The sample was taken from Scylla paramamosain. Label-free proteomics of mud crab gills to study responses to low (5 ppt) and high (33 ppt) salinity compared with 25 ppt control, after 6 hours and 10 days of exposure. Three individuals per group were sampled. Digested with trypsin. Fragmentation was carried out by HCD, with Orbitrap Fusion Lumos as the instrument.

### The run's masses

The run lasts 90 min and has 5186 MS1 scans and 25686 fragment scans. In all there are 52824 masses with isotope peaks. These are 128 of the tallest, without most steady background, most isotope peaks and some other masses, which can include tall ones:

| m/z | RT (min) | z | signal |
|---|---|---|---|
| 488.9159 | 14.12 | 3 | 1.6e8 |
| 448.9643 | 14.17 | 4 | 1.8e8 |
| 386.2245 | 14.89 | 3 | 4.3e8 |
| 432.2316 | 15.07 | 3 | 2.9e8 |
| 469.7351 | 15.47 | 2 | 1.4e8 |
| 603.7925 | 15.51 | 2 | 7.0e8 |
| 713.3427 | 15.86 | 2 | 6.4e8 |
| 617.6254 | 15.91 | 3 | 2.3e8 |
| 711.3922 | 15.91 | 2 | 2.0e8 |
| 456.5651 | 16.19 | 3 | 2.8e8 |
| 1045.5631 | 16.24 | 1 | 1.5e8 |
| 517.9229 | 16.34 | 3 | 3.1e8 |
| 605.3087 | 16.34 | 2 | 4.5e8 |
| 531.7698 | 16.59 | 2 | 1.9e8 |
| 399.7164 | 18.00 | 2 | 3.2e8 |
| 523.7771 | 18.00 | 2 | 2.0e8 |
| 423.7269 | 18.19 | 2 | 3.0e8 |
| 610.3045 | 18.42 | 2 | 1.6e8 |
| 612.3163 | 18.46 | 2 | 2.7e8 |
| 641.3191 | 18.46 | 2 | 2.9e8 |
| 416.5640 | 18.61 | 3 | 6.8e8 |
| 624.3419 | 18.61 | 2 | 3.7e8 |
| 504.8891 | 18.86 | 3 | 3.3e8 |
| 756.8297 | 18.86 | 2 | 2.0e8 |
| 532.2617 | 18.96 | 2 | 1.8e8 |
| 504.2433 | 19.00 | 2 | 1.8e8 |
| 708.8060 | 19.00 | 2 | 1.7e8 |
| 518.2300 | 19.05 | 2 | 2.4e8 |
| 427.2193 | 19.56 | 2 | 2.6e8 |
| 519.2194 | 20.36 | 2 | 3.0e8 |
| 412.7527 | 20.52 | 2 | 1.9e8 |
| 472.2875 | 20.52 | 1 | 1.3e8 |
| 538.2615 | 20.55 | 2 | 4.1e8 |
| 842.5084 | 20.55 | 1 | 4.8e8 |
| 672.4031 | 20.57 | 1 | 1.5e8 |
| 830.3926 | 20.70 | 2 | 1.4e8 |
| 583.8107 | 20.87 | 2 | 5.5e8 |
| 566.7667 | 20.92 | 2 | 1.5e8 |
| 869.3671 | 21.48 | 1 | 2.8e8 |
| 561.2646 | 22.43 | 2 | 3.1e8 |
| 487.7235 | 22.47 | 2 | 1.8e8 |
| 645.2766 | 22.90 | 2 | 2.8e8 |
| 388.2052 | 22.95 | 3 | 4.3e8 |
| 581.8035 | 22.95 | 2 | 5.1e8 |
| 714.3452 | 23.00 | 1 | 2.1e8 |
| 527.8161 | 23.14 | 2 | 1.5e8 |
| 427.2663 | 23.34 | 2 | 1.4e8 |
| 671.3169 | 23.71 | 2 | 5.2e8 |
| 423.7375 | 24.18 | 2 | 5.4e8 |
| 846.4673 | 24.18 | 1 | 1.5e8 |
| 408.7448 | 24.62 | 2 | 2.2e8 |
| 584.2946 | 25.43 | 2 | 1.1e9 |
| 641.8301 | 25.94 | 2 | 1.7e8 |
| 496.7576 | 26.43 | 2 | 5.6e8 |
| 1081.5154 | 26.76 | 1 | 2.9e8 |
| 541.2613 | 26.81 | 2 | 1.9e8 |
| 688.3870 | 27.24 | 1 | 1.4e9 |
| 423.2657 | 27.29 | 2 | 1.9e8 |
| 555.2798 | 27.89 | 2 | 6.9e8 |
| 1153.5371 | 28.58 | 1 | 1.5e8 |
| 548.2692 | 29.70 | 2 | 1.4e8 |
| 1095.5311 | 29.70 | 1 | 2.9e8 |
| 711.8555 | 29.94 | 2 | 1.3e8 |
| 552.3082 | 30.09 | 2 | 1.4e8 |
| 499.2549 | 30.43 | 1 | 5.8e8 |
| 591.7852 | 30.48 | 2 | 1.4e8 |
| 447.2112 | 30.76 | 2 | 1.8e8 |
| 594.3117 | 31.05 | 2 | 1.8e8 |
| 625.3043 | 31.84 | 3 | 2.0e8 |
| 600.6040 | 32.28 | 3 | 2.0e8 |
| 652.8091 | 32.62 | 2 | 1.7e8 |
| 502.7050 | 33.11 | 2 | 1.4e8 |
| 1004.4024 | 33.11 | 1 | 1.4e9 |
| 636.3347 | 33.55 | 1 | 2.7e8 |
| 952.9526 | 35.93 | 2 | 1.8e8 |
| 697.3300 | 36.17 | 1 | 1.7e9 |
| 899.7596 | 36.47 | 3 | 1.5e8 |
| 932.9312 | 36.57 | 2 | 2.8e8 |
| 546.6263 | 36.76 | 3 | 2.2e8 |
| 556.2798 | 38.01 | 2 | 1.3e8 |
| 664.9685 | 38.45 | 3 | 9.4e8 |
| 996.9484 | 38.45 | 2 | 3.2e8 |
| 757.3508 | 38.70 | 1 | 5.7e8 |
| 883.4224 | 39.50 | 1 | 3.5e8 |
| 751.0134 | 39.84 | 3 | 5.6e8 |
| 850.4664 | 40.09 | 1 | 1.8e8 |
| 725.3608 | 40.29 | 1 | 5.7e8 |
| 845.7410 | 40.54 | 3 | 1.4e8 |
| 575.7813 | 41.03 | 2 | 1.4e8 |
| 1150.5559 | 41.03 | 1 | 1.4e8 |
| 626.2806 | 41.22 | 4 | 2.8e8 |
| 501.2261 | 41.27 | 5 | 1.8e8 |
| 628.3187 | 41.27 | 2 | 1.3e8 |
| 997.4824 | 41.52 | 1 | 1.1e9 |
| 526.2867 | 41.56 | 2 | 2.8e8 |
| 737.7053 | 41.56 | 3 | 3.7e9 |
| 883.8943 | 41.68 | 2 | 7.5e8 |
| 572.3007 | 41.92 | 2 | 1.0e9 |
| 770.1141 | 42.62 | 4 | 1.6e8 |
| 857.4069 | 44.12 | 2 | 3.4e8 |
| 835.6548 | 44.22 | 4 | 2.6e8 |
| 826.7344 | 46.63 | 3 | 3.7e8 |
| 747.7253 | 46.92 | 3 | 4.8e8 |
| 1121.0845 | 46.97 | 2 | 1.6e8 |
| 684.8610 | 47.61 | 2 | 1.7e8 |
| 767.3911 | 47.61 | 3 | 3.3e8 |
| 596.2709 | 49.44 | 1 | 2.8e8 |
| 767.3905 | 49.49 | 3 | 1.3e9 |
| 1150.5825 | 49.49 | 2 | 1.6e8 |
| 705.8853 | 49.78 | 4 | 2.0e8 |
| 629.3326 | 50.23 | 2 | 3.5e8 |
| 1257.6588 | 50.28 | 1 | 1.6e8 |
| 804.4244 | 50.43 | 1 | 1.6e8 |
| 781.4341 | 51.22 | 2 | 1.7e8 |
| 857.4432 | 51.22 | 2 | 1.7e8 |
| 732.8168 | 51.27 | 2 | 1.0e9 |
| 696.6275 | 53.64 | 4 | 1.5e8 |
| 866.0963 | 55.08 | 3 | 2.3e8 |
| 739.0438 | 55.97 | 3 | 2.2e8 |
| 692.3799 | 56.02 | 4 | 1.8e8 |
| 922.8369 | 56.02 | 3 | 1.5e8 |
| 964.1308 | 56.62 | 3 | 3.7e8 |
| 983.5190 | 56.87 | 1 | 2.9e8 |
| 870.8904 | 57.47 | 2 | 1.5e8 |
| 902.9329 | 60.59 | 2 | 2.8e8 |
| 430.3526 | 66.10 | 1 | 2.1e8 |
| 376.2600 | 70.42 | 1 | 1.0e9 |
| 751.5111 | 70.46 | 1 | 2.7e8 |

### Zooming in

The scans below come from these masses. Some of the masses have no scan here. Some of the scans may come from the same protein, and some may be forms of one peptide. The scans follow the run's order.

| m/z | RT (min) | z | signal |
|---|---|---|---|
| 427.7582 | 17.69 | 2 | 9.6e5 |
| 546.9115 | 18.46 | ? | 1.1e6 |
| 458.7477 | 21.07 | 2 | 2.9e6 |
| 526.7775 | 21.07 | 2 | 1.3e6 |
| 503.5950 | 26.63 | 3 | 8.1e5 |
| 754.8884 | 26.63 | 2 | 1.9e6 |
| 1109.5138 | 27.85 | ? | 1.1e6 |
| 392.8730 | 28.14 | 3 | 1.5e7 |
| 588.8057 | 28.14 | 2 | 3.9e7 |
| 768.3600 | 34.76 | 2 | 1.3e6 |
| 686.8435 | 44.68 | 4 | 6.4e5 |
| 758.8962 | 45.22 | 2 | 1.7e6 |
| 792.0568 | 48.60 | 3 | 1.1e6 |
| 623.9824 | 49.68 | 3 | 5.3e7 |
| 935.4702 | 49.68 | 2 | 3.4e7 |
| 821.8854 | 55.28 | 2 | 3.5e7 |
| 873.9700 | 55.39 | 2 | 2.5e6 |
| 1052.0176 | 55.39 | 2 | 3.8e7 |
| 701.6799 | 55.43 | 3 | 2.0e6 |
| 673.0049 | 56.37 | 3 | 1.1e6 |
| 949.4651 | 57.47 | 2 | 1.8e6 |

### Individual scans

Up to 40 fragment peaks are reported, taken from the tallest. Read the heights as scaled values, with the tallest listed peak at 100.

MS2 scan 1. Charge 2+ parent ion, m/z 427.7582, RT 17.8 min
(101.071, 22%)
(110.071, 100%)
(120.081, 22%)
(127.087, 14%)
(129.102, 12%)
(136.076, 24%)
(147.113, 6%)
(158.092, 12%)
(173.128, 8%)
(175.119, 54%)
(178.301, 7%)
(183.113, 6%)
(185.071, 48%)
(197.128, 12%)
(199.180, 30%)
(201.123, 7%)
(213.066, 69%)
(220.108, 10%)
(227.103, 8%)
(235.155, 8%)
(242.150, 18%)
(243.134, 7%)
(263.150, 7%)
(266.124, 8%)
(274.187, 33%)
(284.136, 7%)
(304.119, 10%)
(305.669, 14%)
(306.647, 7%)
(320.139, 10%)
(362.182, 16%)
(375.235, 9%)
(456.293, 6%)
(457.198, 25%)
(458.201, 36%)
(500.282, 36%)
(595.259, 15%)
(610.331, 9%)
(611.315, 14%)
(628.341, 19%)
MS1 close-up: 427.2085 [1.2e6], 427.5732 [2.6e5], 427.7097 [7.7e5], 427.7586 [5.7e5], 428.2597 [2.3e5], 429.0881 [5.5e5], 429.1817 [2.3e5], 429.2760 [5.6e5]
What it could be: unknown

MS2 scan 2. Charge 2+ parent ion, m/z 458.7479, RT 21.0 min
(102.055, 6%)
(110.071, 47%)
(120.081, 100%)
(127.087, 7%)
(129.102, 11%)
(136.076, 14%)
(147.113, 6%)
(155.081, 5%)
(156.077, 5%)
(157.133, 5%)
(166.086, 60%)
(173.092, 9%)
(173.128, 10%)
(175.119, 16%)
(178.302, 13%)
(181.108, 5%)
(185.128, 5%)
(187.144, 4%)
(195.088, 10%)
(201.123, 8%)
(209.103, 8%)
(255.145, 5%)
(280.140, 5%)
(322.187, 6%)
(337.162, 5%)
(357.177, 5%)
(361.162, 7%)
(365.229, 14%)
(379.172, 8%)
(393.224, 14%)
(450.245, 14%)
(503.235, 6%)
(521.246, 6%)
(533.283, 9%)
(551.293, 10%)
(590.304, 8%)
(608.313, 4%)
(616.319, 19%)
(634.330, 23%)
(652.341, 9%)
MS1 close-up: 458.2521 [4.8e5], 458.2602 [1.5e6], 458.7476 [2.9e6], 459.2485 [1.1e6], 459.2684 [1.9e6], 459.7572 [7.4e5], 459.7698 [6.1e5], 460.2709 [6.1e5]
What it could be:
1. LAAHGTTVF	98%
From: Globin domain-containing protein (O3P69_006934, A0AAW0U1K1)
Peak identities: Imm-H = 110.071 | Imm-F = 120.081 | a2 = 157.133 | y1 = 166.086 | internal TV-CO = 173.128 | internal AH-CO = 181.108 | b2 = 185.128 | internal HG = 195.088 | internal TV = 201.123 | internal AH = 209.103 | internal AAH = 280.140 | internal AAHG = 337.162 | a4 = 365.229 | b4 = 393.224 | b5 = 450.245 | b6-H2O = 533.283 | b6 = 551.293 | b7-H2O = 634.330 | b7 = 652.341

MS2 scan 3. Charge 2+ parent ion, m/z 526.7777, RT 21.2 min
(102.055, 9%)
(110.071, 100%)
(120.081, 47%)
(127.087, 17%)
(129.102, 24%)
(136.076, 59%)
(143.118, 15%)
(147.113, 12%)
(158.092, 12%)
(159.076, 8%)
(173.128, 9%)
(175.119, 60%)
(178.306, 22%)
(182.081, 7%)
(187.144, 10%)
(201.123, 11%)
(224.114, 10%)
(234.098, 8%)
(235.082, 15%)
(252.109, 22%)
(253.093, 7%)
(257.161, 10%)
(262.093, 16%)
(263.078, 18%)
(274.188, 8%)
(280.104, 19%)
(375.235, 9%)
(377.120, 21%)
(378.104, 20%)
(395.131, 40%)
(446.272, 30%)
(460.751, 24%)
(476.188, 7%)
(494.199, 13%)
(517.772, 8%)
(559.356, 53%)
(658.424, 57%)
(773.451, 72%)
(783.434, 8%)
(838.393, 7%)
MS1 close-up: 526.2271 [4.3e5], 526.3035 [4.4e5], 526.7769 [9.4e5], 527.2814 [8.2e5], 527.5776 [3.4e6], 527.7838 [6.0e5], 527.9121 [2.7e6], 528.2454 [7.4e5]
What it could be:
1. (fo)-NHDVLATVR	90%
From: Tyrosinase copper-binding domain-containing protein (O3P69_015327, A0AAW0T520)
Peak identities: Imm-H = 110.071 | y1-NH3 = 158.092 | internal TV-CO = 173.128 | y1 = 175.119 | internal TV = 201.123 | a2 = 252.109 | internal HD = 253.093 | y2-NH3 = 257.161 | b2-H2O = 262.093 | b2-NH3 = 263.078 | y2 = 274.188 | b2 = 280.104 | y3 = 375.235 | b3-H2O = 377.120 | b3-NH3 = 378.104 | b3 = 395.131 | y4 = 446.272 | b4-H2O = 476.188 | b4 = 494.199 | prec-H2O^2 = 517.772 | y5 = 559.356 | y6 = 658.424 | y7 = 773.451

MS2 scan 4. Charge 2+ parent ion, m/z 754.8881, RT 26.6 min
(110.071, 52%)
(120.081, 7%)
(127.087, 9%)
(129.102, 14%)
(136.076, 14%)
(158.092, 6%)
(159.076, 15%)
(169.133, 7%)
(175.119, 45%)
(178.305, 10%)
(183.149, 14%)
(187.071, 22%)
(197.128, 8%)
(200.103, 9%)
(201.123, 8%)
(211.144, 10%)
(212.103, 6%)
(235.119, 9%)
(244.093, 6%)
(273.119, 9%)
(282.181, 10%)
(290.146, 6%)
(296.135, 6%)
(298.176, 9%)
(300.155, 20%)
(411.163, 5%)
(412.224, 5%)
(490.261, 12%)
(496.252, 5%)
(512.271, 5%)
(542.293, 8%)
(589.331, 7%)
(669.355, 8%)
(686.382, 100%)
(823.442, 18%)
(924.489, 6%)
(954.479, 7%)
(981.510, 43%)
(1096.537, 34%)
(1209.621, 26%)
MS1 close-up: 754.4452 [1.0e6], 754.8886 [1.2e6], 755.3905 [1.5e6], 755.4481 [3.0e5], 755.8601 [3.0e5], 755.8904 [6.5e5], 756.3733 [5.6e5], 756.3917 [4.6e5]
What it could be:
1. DAILDGTHPVTVDR	99%
From: Talin-2 (O3P69_000954, A0AAW0UWY4)
Peak identities: Imm-H = 110.071 | y1-NH3 = 158.092 | a2 = 159.076 | internal PV-CO = 169.133 | y1 = 175.119 | b2 = 187.071 | internal PV = 197.128 | internal VT = 201.123 | internal HP = 235.119 | y2-NH3 = 273.119 | y2 = 290.146 | internal GTH = 296.135 | internal PVT = 298.176 | b3 = 300.155 | internal DGTH = 411.163 | y7^2 = 412.224 | y4 = 490.261 | internal PVTVD = 512.271 | y5 = 589.331 | y6-NH3 = 669.355 | y6 = 686.382 | y7 = 823.442 | y8 = 924.489 | y9 = 981.510 | y10 = 1096.537 | y11 = 1209.621

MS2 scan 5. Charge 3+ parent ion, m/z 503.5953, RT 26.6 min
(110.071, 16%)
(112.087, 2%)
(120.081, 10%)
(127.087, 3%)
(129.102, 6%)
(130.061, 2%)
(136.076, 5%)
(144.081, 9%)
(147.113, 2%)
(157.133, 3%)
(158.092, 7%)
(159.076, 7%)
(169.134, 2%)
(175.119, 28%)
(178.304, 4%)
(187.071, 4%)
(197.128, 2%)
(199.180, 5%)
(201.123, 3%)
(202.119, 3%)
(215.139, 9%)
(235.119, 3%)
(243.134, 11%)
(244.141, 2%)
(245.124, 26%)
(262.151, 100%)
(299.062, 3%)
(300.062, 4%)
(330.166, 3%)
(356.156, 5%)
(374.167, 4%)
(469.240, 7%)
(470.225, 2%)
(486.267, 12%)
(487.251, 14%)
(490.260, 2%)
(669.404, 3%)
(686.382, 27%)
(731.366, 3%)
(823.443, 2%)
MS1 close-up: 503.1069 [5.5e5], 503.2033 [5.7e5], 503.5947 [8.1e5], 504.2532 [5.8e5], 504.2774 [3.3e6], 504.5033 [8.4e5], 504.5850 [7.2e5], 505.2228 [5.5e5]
Same neutral mass as scan 4, in a different charge state and at about the same time. Recurring here: that scan's b2, y1, y4, y6 and y7.
What it could be:
1. DAILDGTHPVTVDR	90%
From: Talin-2 (O3P69_000954, A0AAW0UWY4)
Peak identities: Imm-H = 110.071 | Imm-R-NH3 = 112.087 | y1-NH3 = 158.092 | a2 = 159.076 | y1 = 175.119 | b2 = 187.071 | y4 = 490.260 | y6 = 686.382 | y7 = 823.443

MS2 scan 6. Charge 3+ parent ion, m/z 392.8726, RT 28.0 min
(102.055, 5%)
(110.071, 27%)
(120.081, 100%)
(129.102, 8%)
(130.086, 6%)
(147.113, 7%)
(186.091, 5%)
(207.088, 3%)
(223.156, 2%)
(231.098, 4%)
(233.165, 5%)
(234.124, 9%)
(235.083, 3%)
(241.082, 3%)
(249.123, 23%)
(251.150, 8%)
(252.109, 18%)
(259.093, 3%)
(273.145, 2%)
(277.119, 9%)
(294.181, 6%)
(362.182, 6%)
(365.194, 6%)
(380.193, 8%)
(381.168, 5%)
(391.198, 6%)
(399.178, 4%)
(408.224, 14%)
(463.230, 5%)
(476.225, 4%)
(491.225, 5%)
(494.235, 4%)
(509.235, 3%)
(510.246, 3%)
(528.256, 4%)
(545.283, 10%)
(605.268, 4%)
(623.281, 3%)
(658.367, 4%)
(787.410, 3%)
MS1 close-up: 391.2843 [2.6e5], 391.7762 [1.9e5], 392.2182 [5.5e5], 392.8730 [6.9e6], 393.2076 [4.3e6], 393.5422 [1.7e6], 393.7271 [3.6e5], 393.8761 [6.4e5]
What it could be:
1. IFEELHNFK	99%
From: Tyrosinase copper-binding domain-containing protein (O3P69_015327, A0AAW0T520)
Peak identities: Imm-E = 102.055 | Imm-H = 110.071 | Imm-F = 120.081 | y1-H2O = 129.102 | y1-NH3 = 130.086 | y1 = 147.113 | internal LH-CO = 223.156 | internal EE-CO = 231.098 | a2 = 233.165 | internal EE-H2O = 241.082 | internal FE-CO = 249.123 | internal LH = 251.150 | internal HN = 252.109 | internal EE = 259.093 | y4^2 = 273.145 | internal FE = 277.119 | y2 = 294.181 | internal ELH-H2O = 362.182 | internal LHN = 365.194 | internal ELH = 380.193 | y3-NH3 = 391.198 | internal HNF = 399.178 | y3 = 408.224 | internal ELHN = 494.235 | internal EELH = 509.235 | y4-NH3 = 528.256 | y4 = 545.283 | y5 = 658.367 | y6 = 787.410

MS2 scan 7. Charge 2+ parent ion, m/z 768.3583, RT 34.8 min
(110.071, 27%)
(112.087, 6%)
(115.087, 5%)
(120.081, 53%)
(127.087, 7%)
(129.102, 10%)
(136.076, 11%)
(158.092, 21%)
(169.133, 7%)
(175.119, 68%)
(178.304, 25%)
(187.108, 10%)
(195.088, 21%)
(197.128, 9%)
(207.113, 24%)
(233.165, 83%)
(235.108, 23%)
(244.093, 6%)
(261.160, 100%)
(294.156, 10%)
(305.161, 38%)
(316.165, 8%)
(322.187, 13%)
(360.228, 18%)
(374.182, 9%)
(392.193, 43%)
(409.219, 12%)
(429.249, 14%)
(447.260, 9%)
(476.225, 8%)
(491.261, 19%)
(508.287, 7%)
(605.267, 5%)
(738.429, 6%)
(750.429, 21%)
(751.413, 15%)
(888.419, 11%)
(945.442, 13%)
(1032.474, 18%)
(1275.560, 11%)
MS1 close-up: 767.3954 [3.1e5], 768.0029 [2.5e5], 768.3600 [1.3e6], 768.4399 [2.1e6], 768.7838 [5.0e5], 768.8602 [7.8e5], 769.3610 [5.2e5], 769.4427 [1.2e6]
What it could be:
1. FINESGPSVEWDR	99%
From: UTP--glucose-1-phosphate uridylyltransferase (O3P69_007619, A0AAW0UWT4)
Peak identities: Imm-R-NH3 = 112.087 | Imm-F = 120.081 | y1-NH3 = 158.092 | y1 = 175.119 | internal SV = 187.108 | a2 = 233.165 | internal NE = 244.093 | b2 = 261.160 | y3 = 476.225 | y4 = 605.267 | y7 = 888.419 | y8 = 945.442 | y9 = 1032.474 | y11 = 1275.560

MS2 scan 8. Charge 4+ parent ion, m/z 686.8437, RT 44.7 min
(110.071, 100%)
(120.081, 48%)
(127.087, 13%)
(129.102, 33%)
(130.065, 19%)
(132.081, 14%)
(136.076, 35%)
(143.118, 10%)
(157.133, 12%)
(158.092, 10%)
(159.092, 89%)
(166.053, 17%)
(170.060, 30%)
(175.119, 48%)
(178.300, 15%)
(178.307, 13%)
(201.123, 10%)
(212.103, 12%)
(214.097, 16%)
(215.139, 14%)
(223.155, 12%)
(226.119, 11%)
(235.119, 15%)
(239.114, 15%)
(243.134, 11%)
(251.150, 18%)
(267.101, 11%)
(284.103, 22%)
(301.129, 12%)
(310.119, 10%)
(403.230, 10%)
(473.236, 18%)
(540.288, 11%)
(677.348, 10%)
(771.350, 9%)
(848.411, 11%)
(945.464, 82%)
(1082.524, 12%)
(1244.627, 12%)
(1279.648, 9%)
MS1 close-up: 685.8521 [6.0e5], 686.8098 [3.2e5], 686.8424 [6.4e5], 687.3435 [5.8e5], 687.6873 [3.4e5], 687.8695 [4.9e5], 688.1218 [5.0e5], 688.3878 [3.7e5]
What it could be:
1. WNAIELDKFWVM(ox)LHPGHNHLDR	90%
From: Tyrosinase copper-binding domain-containing protein (O3P69_015327, A0AAW0T520)
Peak identities: Imm-H = 110.071 | Imm-F = 120.081 | y1-NH3 = 158.092 | Imm-W = 159.092 | y1 = 175.119 | internal IE-CO = 215.139 | internal LH-CO = 223.155 | internal HP = 235.119 | internal IE = 243.134 | internal LH = 251.150 | b2-NH3 = 284.103 | b2 = 301.129 | y3 = 403.230 | y8^2 = 473.236 | y4 = 540.288 | y7 = 848.411 | y8 = 945.464 | y9 = 1082.524 | y21^2 = 1279.648

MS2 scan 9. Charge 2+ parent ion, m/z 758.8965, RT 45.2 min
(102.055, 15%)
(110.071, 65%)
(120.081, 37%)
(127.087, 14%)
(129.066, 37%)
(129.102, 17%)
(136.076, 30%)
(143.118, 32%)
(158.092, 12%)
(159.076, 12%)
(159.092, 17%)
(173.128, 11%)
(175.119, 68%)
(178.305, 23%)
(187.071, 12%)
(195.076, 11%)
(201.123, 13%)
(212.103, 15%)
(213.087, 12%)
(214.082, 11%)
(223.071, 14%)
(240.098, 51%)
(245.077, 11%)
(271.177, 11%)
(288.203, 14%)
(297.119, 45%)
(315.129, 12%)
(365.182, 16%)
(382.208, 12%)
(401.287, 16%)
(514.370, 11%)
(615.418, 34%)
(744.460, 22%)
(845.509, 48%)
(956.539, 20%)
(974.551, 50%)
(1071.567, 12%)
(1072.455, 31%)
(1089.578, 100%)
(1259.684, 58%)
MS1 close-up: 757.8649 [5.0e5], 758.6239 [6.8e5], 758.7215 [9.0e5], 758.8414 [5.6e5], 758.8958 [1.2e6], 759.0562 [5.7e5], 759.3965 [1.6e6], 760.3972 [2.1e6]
What it could be:
1. EQGIDETETLLLR	99%
From: Talin-2 (O3P69_000954, A0AAW0UWY4)
Peak identities: a1 = 102.055 | y1-NH3 = 158.092 | y1 = 175.119 | b2-H2O = 240.098 | internal DE = 245.077 | y2-NH3 = 271.177 | y2 = 288.203 | b3-H2O = 297.119 | b3 = 315.129 | y3 = 401.287 | y4 = 514.370 | y5 = 615.418 | y6 = 744.460 | y7 = 845.509 | y8-H2O = 956.539 | y8 = 974.551 | y9-H2O = 1071.567 | y9 = 1089.578 | y11 = 1259.684

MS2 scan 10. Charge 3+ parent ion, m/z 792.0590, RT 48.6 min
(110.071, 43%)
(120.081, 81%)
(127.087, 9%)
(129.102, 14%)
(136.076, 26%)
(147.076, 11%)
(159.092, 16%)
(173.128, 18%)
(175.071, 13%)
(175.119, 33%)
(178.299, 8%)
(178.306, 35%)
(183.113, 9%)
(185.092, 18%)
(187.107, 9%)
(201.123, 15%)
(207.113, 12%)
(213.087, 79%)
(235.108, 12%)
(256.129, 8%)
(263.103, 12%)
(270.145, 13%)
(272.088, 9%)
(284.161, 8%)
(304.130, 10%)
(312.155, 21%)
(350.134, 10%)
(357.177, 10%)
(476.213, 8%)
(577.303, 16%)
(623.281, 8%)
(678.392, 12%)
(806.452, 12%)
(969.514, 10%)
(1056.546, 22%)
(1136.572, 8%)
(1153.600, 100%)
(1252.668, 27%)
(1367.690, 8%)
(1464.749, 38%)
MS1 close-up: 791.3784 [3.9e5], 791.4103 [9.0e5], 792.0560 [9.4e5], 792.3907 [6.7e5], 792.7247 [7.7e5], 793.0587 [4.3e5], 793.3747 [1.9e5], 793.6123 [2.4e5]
What it could be:
1. SSFDSSVTVPDVPSYQFIKDR	99%
From: Tyrosinase copper-binding domain-containing protein (O3P69_015327, A0AAW0T520)
Peak identities: Imm-F = 120.081 | Imm-Y = 136.076 | a2 = 147.076 | internal VT-CO = 173.128 | b2 = 175.071 | y1 = 175.119 | internal VT-H2O = 183.113 | internal PS = 185.092 | internal SV = 187.107 | internal VT = 201.123 | internal SF-CO = 207.113 | internal PD = 213.087 | internal SF = 235.108 | internal FD = 263.103 | internal VPS = 284.161 | b3-H2O = 304.130 | internal VPD = 312.155 | internal SFD = 350.134 | internal PSYQ = 476.213 | y9^2 = 577.303 | internal PSYQF = 623.281 | y5 = 678.392 | y6 = 806.452 | y7 = 969.514 | y8 = 1056.546 | y9-NH3 = 1136.572 | y9 = 1153.600 | y10 = 1252.668 | y11 = 1367.690 | y12 = 1464.749

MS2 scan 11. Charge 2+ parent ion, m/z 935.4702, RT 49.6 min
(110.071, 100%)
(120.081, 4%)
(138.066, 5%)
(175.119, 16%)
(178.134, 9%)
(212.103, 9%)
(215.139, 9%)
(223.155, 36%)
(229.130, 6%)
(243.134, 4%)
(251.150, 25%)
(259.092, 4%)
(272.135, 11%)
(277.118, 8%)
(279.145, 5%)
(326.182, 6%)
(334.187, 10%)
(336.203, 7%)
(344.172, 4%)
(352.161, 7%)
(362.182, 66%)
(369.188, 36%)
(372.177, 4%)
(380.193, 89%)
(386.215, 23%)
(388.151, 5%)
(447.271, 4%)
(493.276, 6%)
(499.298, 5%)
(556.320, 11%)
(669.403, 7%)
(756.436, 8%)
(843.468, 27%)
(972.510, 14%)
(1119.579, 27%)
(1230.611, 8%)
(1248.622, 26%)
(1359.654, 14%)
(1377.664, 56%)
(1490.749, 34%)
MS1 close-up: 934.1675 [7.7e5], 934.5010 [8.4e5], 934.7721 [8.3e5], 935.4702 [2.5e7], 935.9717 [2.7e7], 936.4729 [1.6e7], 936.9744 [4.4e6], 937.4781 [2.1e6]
What it could be:
1. ELHIEEFESSLGLPNR	99%
From: Tyrosinase copper-binding domain-containing protein (O3P69_015327, A0AAW0T520)
Peak identities: Imm-H = 110.071 | Imm-F = 120.081 | y1 = 175.119 | internal PN = 212.103 | a2 = 215.139 | internal LH-CO = 223.155 | b2 = 243.134 | internal LH = 251.150 | internal EE = 259.092 | y2-NH3 = 272.135 | internal EF = 277.118 | b3-H2O = 362.182 | y3-NH3 = 369.188 | internal IEE = 372.177 | b3 = 380.193 | y3 = 386.215 | b4 = 493.276 | y4 = 499.298 | y5 = 556.320 | y6 = 669.403 | y7 = 756.436 | y8 = 843.468 | y9 = 972.510 | y10 = 1119.579 | y11-H2O = 1230.611 | y11 = 1248.622 | y12-H2O = 1359.654 | y12 = 1377.664 | y13 = 1490.749

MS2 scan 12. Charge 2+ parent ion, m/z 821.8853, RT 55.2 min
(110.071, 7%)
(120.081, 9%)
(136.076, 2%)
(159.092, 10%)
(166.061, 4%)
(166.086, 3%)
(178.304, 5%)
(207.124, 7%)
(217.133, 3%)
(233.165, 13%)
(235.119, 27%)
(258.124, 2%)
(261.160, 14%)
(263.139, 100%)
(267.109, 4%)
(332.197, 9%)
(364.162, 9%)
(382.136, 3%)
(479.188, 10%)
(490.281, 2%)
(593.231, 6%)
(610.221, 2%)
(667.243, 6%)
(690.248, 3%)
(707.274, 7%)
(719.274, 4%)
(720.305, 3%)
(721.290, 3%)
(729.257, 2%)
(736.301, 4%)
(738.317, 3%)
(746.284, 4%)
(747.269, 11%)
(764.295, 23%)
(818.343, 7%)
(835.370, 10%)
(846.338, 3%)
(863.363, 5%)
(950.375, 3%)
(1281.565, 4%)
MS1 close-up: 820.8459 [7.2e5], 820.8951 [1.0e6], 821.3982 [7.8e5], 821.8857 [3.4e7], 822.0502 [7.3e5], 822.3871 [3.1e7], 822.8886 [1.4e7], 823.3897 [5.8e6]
What it could be:
1. IFAWPHEDNNGVPF	70%
From: Tyrosinase copper-binding domain-containing protein (O3P69_015327, A0AAW0T520), if the peptide is right
Peak identities: Imm-H = 110.071 | Imm-F = 120.081 | Imm-W = 159.092 | y1 = 166.086 | internal PH-CO = 207.124 | a2 = 233.165 | internal PH = 235.119 | internal AW = 258.124 | b2 = 261.160 | y2 = 263.139 | internal HE = 267.109 | b3 = 332.197 | internal PHE = 364.162 | internal HED = 382.136 | internal PHED = 479.188 | internal PHEDN = 593.231 | internal PHEDNN = 707.274 | b11 = 1281.565

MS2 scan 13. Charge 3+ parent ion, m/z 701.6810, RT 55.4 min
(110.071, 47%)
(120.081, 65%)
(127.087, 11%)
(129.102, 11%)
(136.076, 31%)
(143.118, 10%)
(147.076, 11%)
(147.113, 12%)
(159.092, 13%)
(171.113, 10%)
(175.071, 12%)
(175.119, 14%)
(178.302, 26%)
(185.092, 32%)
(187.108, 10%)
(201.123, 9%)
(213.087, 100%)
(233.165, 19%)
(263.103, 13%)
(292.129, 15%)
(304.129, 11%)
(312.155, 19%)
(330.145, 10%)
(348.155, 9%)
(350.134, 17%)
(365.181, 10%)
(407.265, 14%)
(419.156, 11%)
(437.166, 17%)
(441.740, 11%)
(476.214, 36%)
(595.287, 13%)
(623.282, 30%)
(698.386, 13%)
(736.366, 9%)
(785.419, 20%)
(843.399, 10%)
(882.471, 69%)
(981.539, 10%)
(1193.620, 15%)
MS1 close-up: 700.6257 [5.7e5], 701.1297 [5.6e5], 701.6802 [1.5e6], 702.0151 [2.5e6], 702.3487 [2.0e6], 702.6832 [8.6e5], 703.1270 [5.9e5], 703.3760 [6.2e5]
Against scan 10, the neutral mass is about 271.13 Da lighter. Recurring here: scan 10's b2. Shifted by that mass, divided by the ion's charge: scan 10's y5 to 407.265 (y3 here), y7 to 698.386 (y5 here), y8 to 785.419 (y6 here), y9 to 882.471 (y7 here), y9^2 to 441.740 (y7^2 here).
What it could be:
1. SSFDSSVTVPDVPSYQFIK	99%
From: Tyrosinase copper-binding domain-containing protein (O3P69_015327, A0AAW0T520)
Peak identities: Imm-F = 120.081 | y1-H2O = 129.102 | Imm-Y = 136.076 | a2 = 147.076 | y1 = 147.113 | b2 = 175.071 | b3-H2O = 304.129 | internal VPD = 312.155 | internal PSY-H2O = 330.145 | internal PSY = 348.155 | internal SFD = 350.134 | y3 = 407.265 | b4-H2O = 419.156 | b4 = 437.166 | y7^2 = 441.740 | internal PSYQ = 476.214 | internal PSYQF = 623.282 | y5 = 698.386 | internal PSYQFI = 736.366 | y6 = 785.419 | y7 = 882.471 | y8 = 981.539 | y10 = 1193.620

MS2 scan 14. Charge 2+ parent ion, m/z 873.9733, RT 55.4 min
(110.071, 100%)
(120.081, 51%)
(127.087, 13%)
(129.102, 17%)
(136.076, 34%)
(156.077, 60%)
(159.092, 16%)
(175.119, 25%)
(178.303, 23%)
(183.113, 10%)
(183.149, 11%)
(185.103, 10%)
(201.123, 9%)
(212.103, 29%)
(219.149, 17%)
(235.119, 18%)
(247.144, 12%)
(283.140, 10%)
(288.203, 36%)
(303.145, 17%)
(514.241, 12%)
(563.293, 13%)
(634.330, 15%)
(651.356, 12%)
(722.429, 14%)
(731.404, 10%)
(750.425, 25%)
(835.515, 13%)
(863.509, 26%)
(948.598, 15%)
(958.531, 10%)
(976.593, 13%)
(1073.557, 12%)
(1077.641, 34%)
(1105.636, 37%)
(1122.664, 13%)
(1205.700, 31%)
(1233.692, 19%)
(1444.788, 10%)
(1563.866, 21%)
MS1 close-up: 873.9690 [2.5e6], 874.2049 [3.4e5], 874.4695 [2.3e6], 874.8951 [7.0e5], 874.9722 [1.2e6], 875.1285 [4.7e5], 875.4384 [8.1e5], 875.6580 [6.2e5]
What it could be:
1. VFISNIDNLGATVDLR	90%
From: UTP--glucose-1-phosphate uridylyltransferase (O3P69_007619, A0AAW0UWT4)
Peak identities: Imm-F = 120.081 | y1 = 175.119 | a2 = 219.149 | b2 = 247.144 | y2 = 288.203 | y7 = 731.404 | y9 = 958.531 | b10 = 1073.557

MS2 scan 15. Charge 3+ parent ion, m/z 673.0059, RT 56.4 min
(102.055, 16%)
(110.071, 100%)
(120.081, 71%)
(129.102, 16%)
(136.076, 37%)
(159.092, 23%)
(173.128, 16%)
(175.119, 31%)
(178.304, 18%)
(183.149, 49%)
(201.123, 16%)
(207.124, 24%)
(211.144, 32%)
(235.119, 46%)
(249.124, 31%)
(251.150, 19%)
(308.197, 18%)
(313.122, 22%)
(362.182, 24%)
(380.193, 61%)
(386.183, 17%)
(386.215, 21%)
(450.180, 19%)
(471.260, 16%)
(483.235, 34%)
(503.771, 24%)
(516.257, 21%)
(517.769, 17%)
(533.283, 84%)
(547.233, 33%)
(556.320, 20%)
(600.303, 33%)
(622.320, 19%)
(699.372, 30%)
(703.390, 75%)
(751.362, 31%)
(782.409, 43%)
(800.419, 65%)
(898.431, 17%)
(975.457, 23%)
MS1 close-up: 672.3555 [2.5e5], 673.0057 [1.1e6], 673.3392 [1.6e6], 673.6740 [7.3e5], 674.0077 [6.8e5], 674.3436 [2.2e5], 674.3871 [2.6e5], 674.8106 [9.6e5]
Relative to scan 11, this peptide measures about 147.07 Da heavier. Recurring here: scan 11's b3. Moved by the same mass: that scan's y3 to 533.283 (y4 here), y5 to 703.390 (y6 here).
What it could be:
1. ELHIEEFESSLGLPNRF	90%
From: Tyrosinase copper-binding domain-containing protein (O3P69_015327, A0AAW0T520)
Peak identities: a1 = 102.055 | Imm-H = 110.071 | Imm-F = 120.081 | b3-H2O = 362.182 | b3 = 380.193 | y4-NH3 = 516.257 | y4 = 533.283 | b5 = 622.320 | y6 = 703.390 | b6 = 751.362 | b7 = 898.431

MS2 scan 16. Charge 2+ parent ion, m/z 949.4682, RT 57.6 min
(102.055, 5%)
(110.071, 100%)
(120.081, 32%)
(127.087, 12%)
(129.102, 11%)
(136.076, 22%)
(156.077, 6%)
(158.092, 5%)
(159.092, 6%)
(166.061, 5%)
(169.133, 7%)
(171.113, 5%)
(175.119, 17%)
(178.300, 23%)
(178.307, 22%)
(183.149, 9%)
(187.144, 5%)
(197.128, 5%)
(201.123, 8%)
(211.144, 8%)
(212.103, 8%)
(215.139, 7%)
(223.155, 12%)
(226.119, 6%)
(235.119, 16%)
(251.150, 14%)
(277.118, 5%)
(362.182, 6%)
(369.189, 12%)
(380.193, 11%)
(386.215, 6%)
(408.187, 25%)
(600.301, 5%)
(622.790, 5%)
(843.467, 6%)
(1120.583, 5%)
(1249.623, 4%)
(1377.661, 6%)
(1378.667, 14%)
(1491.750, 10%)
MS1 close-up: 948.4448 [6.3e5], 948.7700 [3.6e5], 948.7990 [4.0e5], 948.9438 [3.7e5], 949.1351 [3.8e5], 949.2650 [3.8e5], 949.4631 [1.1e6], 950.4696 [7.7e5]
What it could be: unknown

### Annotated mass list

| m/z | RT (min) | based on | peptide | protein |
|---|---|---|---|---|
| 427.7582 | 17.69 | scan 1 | not assigned | - |
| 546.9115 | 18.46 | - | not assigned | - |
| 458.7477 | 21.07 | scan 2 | LAAHGTTVF | Globin domain-containing protein (A0AAW0U1K1) |
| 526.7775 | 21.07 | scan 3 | (fo)-NHDVLATVR | Tyrosinase copper-binding domain-containing protein (A0AAW0T520) |
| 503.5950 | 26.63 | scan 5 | DAILDGTHPVTVDR | Talin-2 (A0AAW0UWY4) |
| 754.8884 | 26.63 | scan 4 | DAILDGTHPVTVDR | Talin-2 (A0AAW0UWY4) |
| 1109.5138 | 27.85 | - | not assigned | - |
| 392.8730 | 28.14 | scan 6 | IFEELHNFK | Tyrosinase copper-binding domain-containing protein (A0AAW0T520) |
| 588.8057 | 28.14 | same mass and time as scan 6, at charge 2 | IFEELHNFK | Tyrosinase copper-binding domain-containing protein (A0AAW0T520) |
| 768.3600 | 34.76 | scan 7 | FINESGPSVEWDR | UTP--glucose-1-phosphate uridylyltransferase (A0AAW0UWT4) |
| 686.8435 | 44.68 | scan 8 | WNAIELDKFWVM(ox)LHPGHNHLDR | Tyrosinase copper-binding domain-containing protein (A0AAW0T520) |
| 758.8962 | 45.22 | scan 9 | EQGIDETETLLLR | Talin-2 (A0AAW0UWY4) |
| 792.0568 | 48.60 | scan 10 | SSFDSSVTVPDVPSYQFIKDR | Tyrosinase copper-binding domain-containing protein (A0AAW0T520) |
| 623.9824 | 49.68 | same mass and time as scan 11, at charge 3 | ELHIEEFESSLGLPNR | Tyrosinase copper-binding domain-containing protein (A0AAW0T520) |
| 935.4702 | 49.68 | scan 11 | ELHIEEFESSLGLPNR | Tyrosinase copper-binding domain-containing protein (A0AAW0T520) |
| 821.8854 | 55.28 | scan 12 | IFAWPHEDNNGVPF (uncertain) | Tyrosinase copper-binding domain-containing protein (A0AAW0T520), if the peptide is right |
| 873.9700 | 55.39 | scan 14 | VFISNIDNLGATVDLR | UTP--glucose-1-phosphate uridylyltransferase (A0AAW0UWT4) |
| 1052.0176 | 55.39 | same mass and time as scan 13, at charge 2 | SSFDSSVTVPDVPSYQFIK | Tyrosinase copper-binding domain-containing protein (A0AAW0T520) |
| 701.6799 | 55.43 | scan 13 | SSFDSSVTVPDVPSYQFIK | Tyrosinase copper-binding domain-containing protein (A0AAW0T520) |
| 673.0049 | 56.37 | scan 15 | ELHIEEFESSLGLPNRF | Tyrosinase copper-binding domain-containing protein (A0AAW0T520) |
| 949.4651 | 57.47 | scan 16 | not assigned | - |

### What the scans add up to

- Scans 3, 6, 8, 10, 11, 13 and 15: 7 peptides of Tyrosinase copper-binding domain-containing protein (O3P69_015327, A0AAW0T520). These scans cover residues 488-496, 517-559, 569-585 and 650-658 of its 668 residues. Scan 12 may belong here too.
- Scans 4, 5 and 9: 2 peptides of Talin-2 (O3P69_000954, A0AAW0UWY4). These scans cover residues 187-199 and 226-239 of its 2708 residues.
- Scans 7 and 14: 2 peptides of UTP--glucose-1-phosphate uridylyltransferase (O3P69_007619, A0AAW0UWT4). These scans cover residues 358-370 and 521-536 of its 783 residues.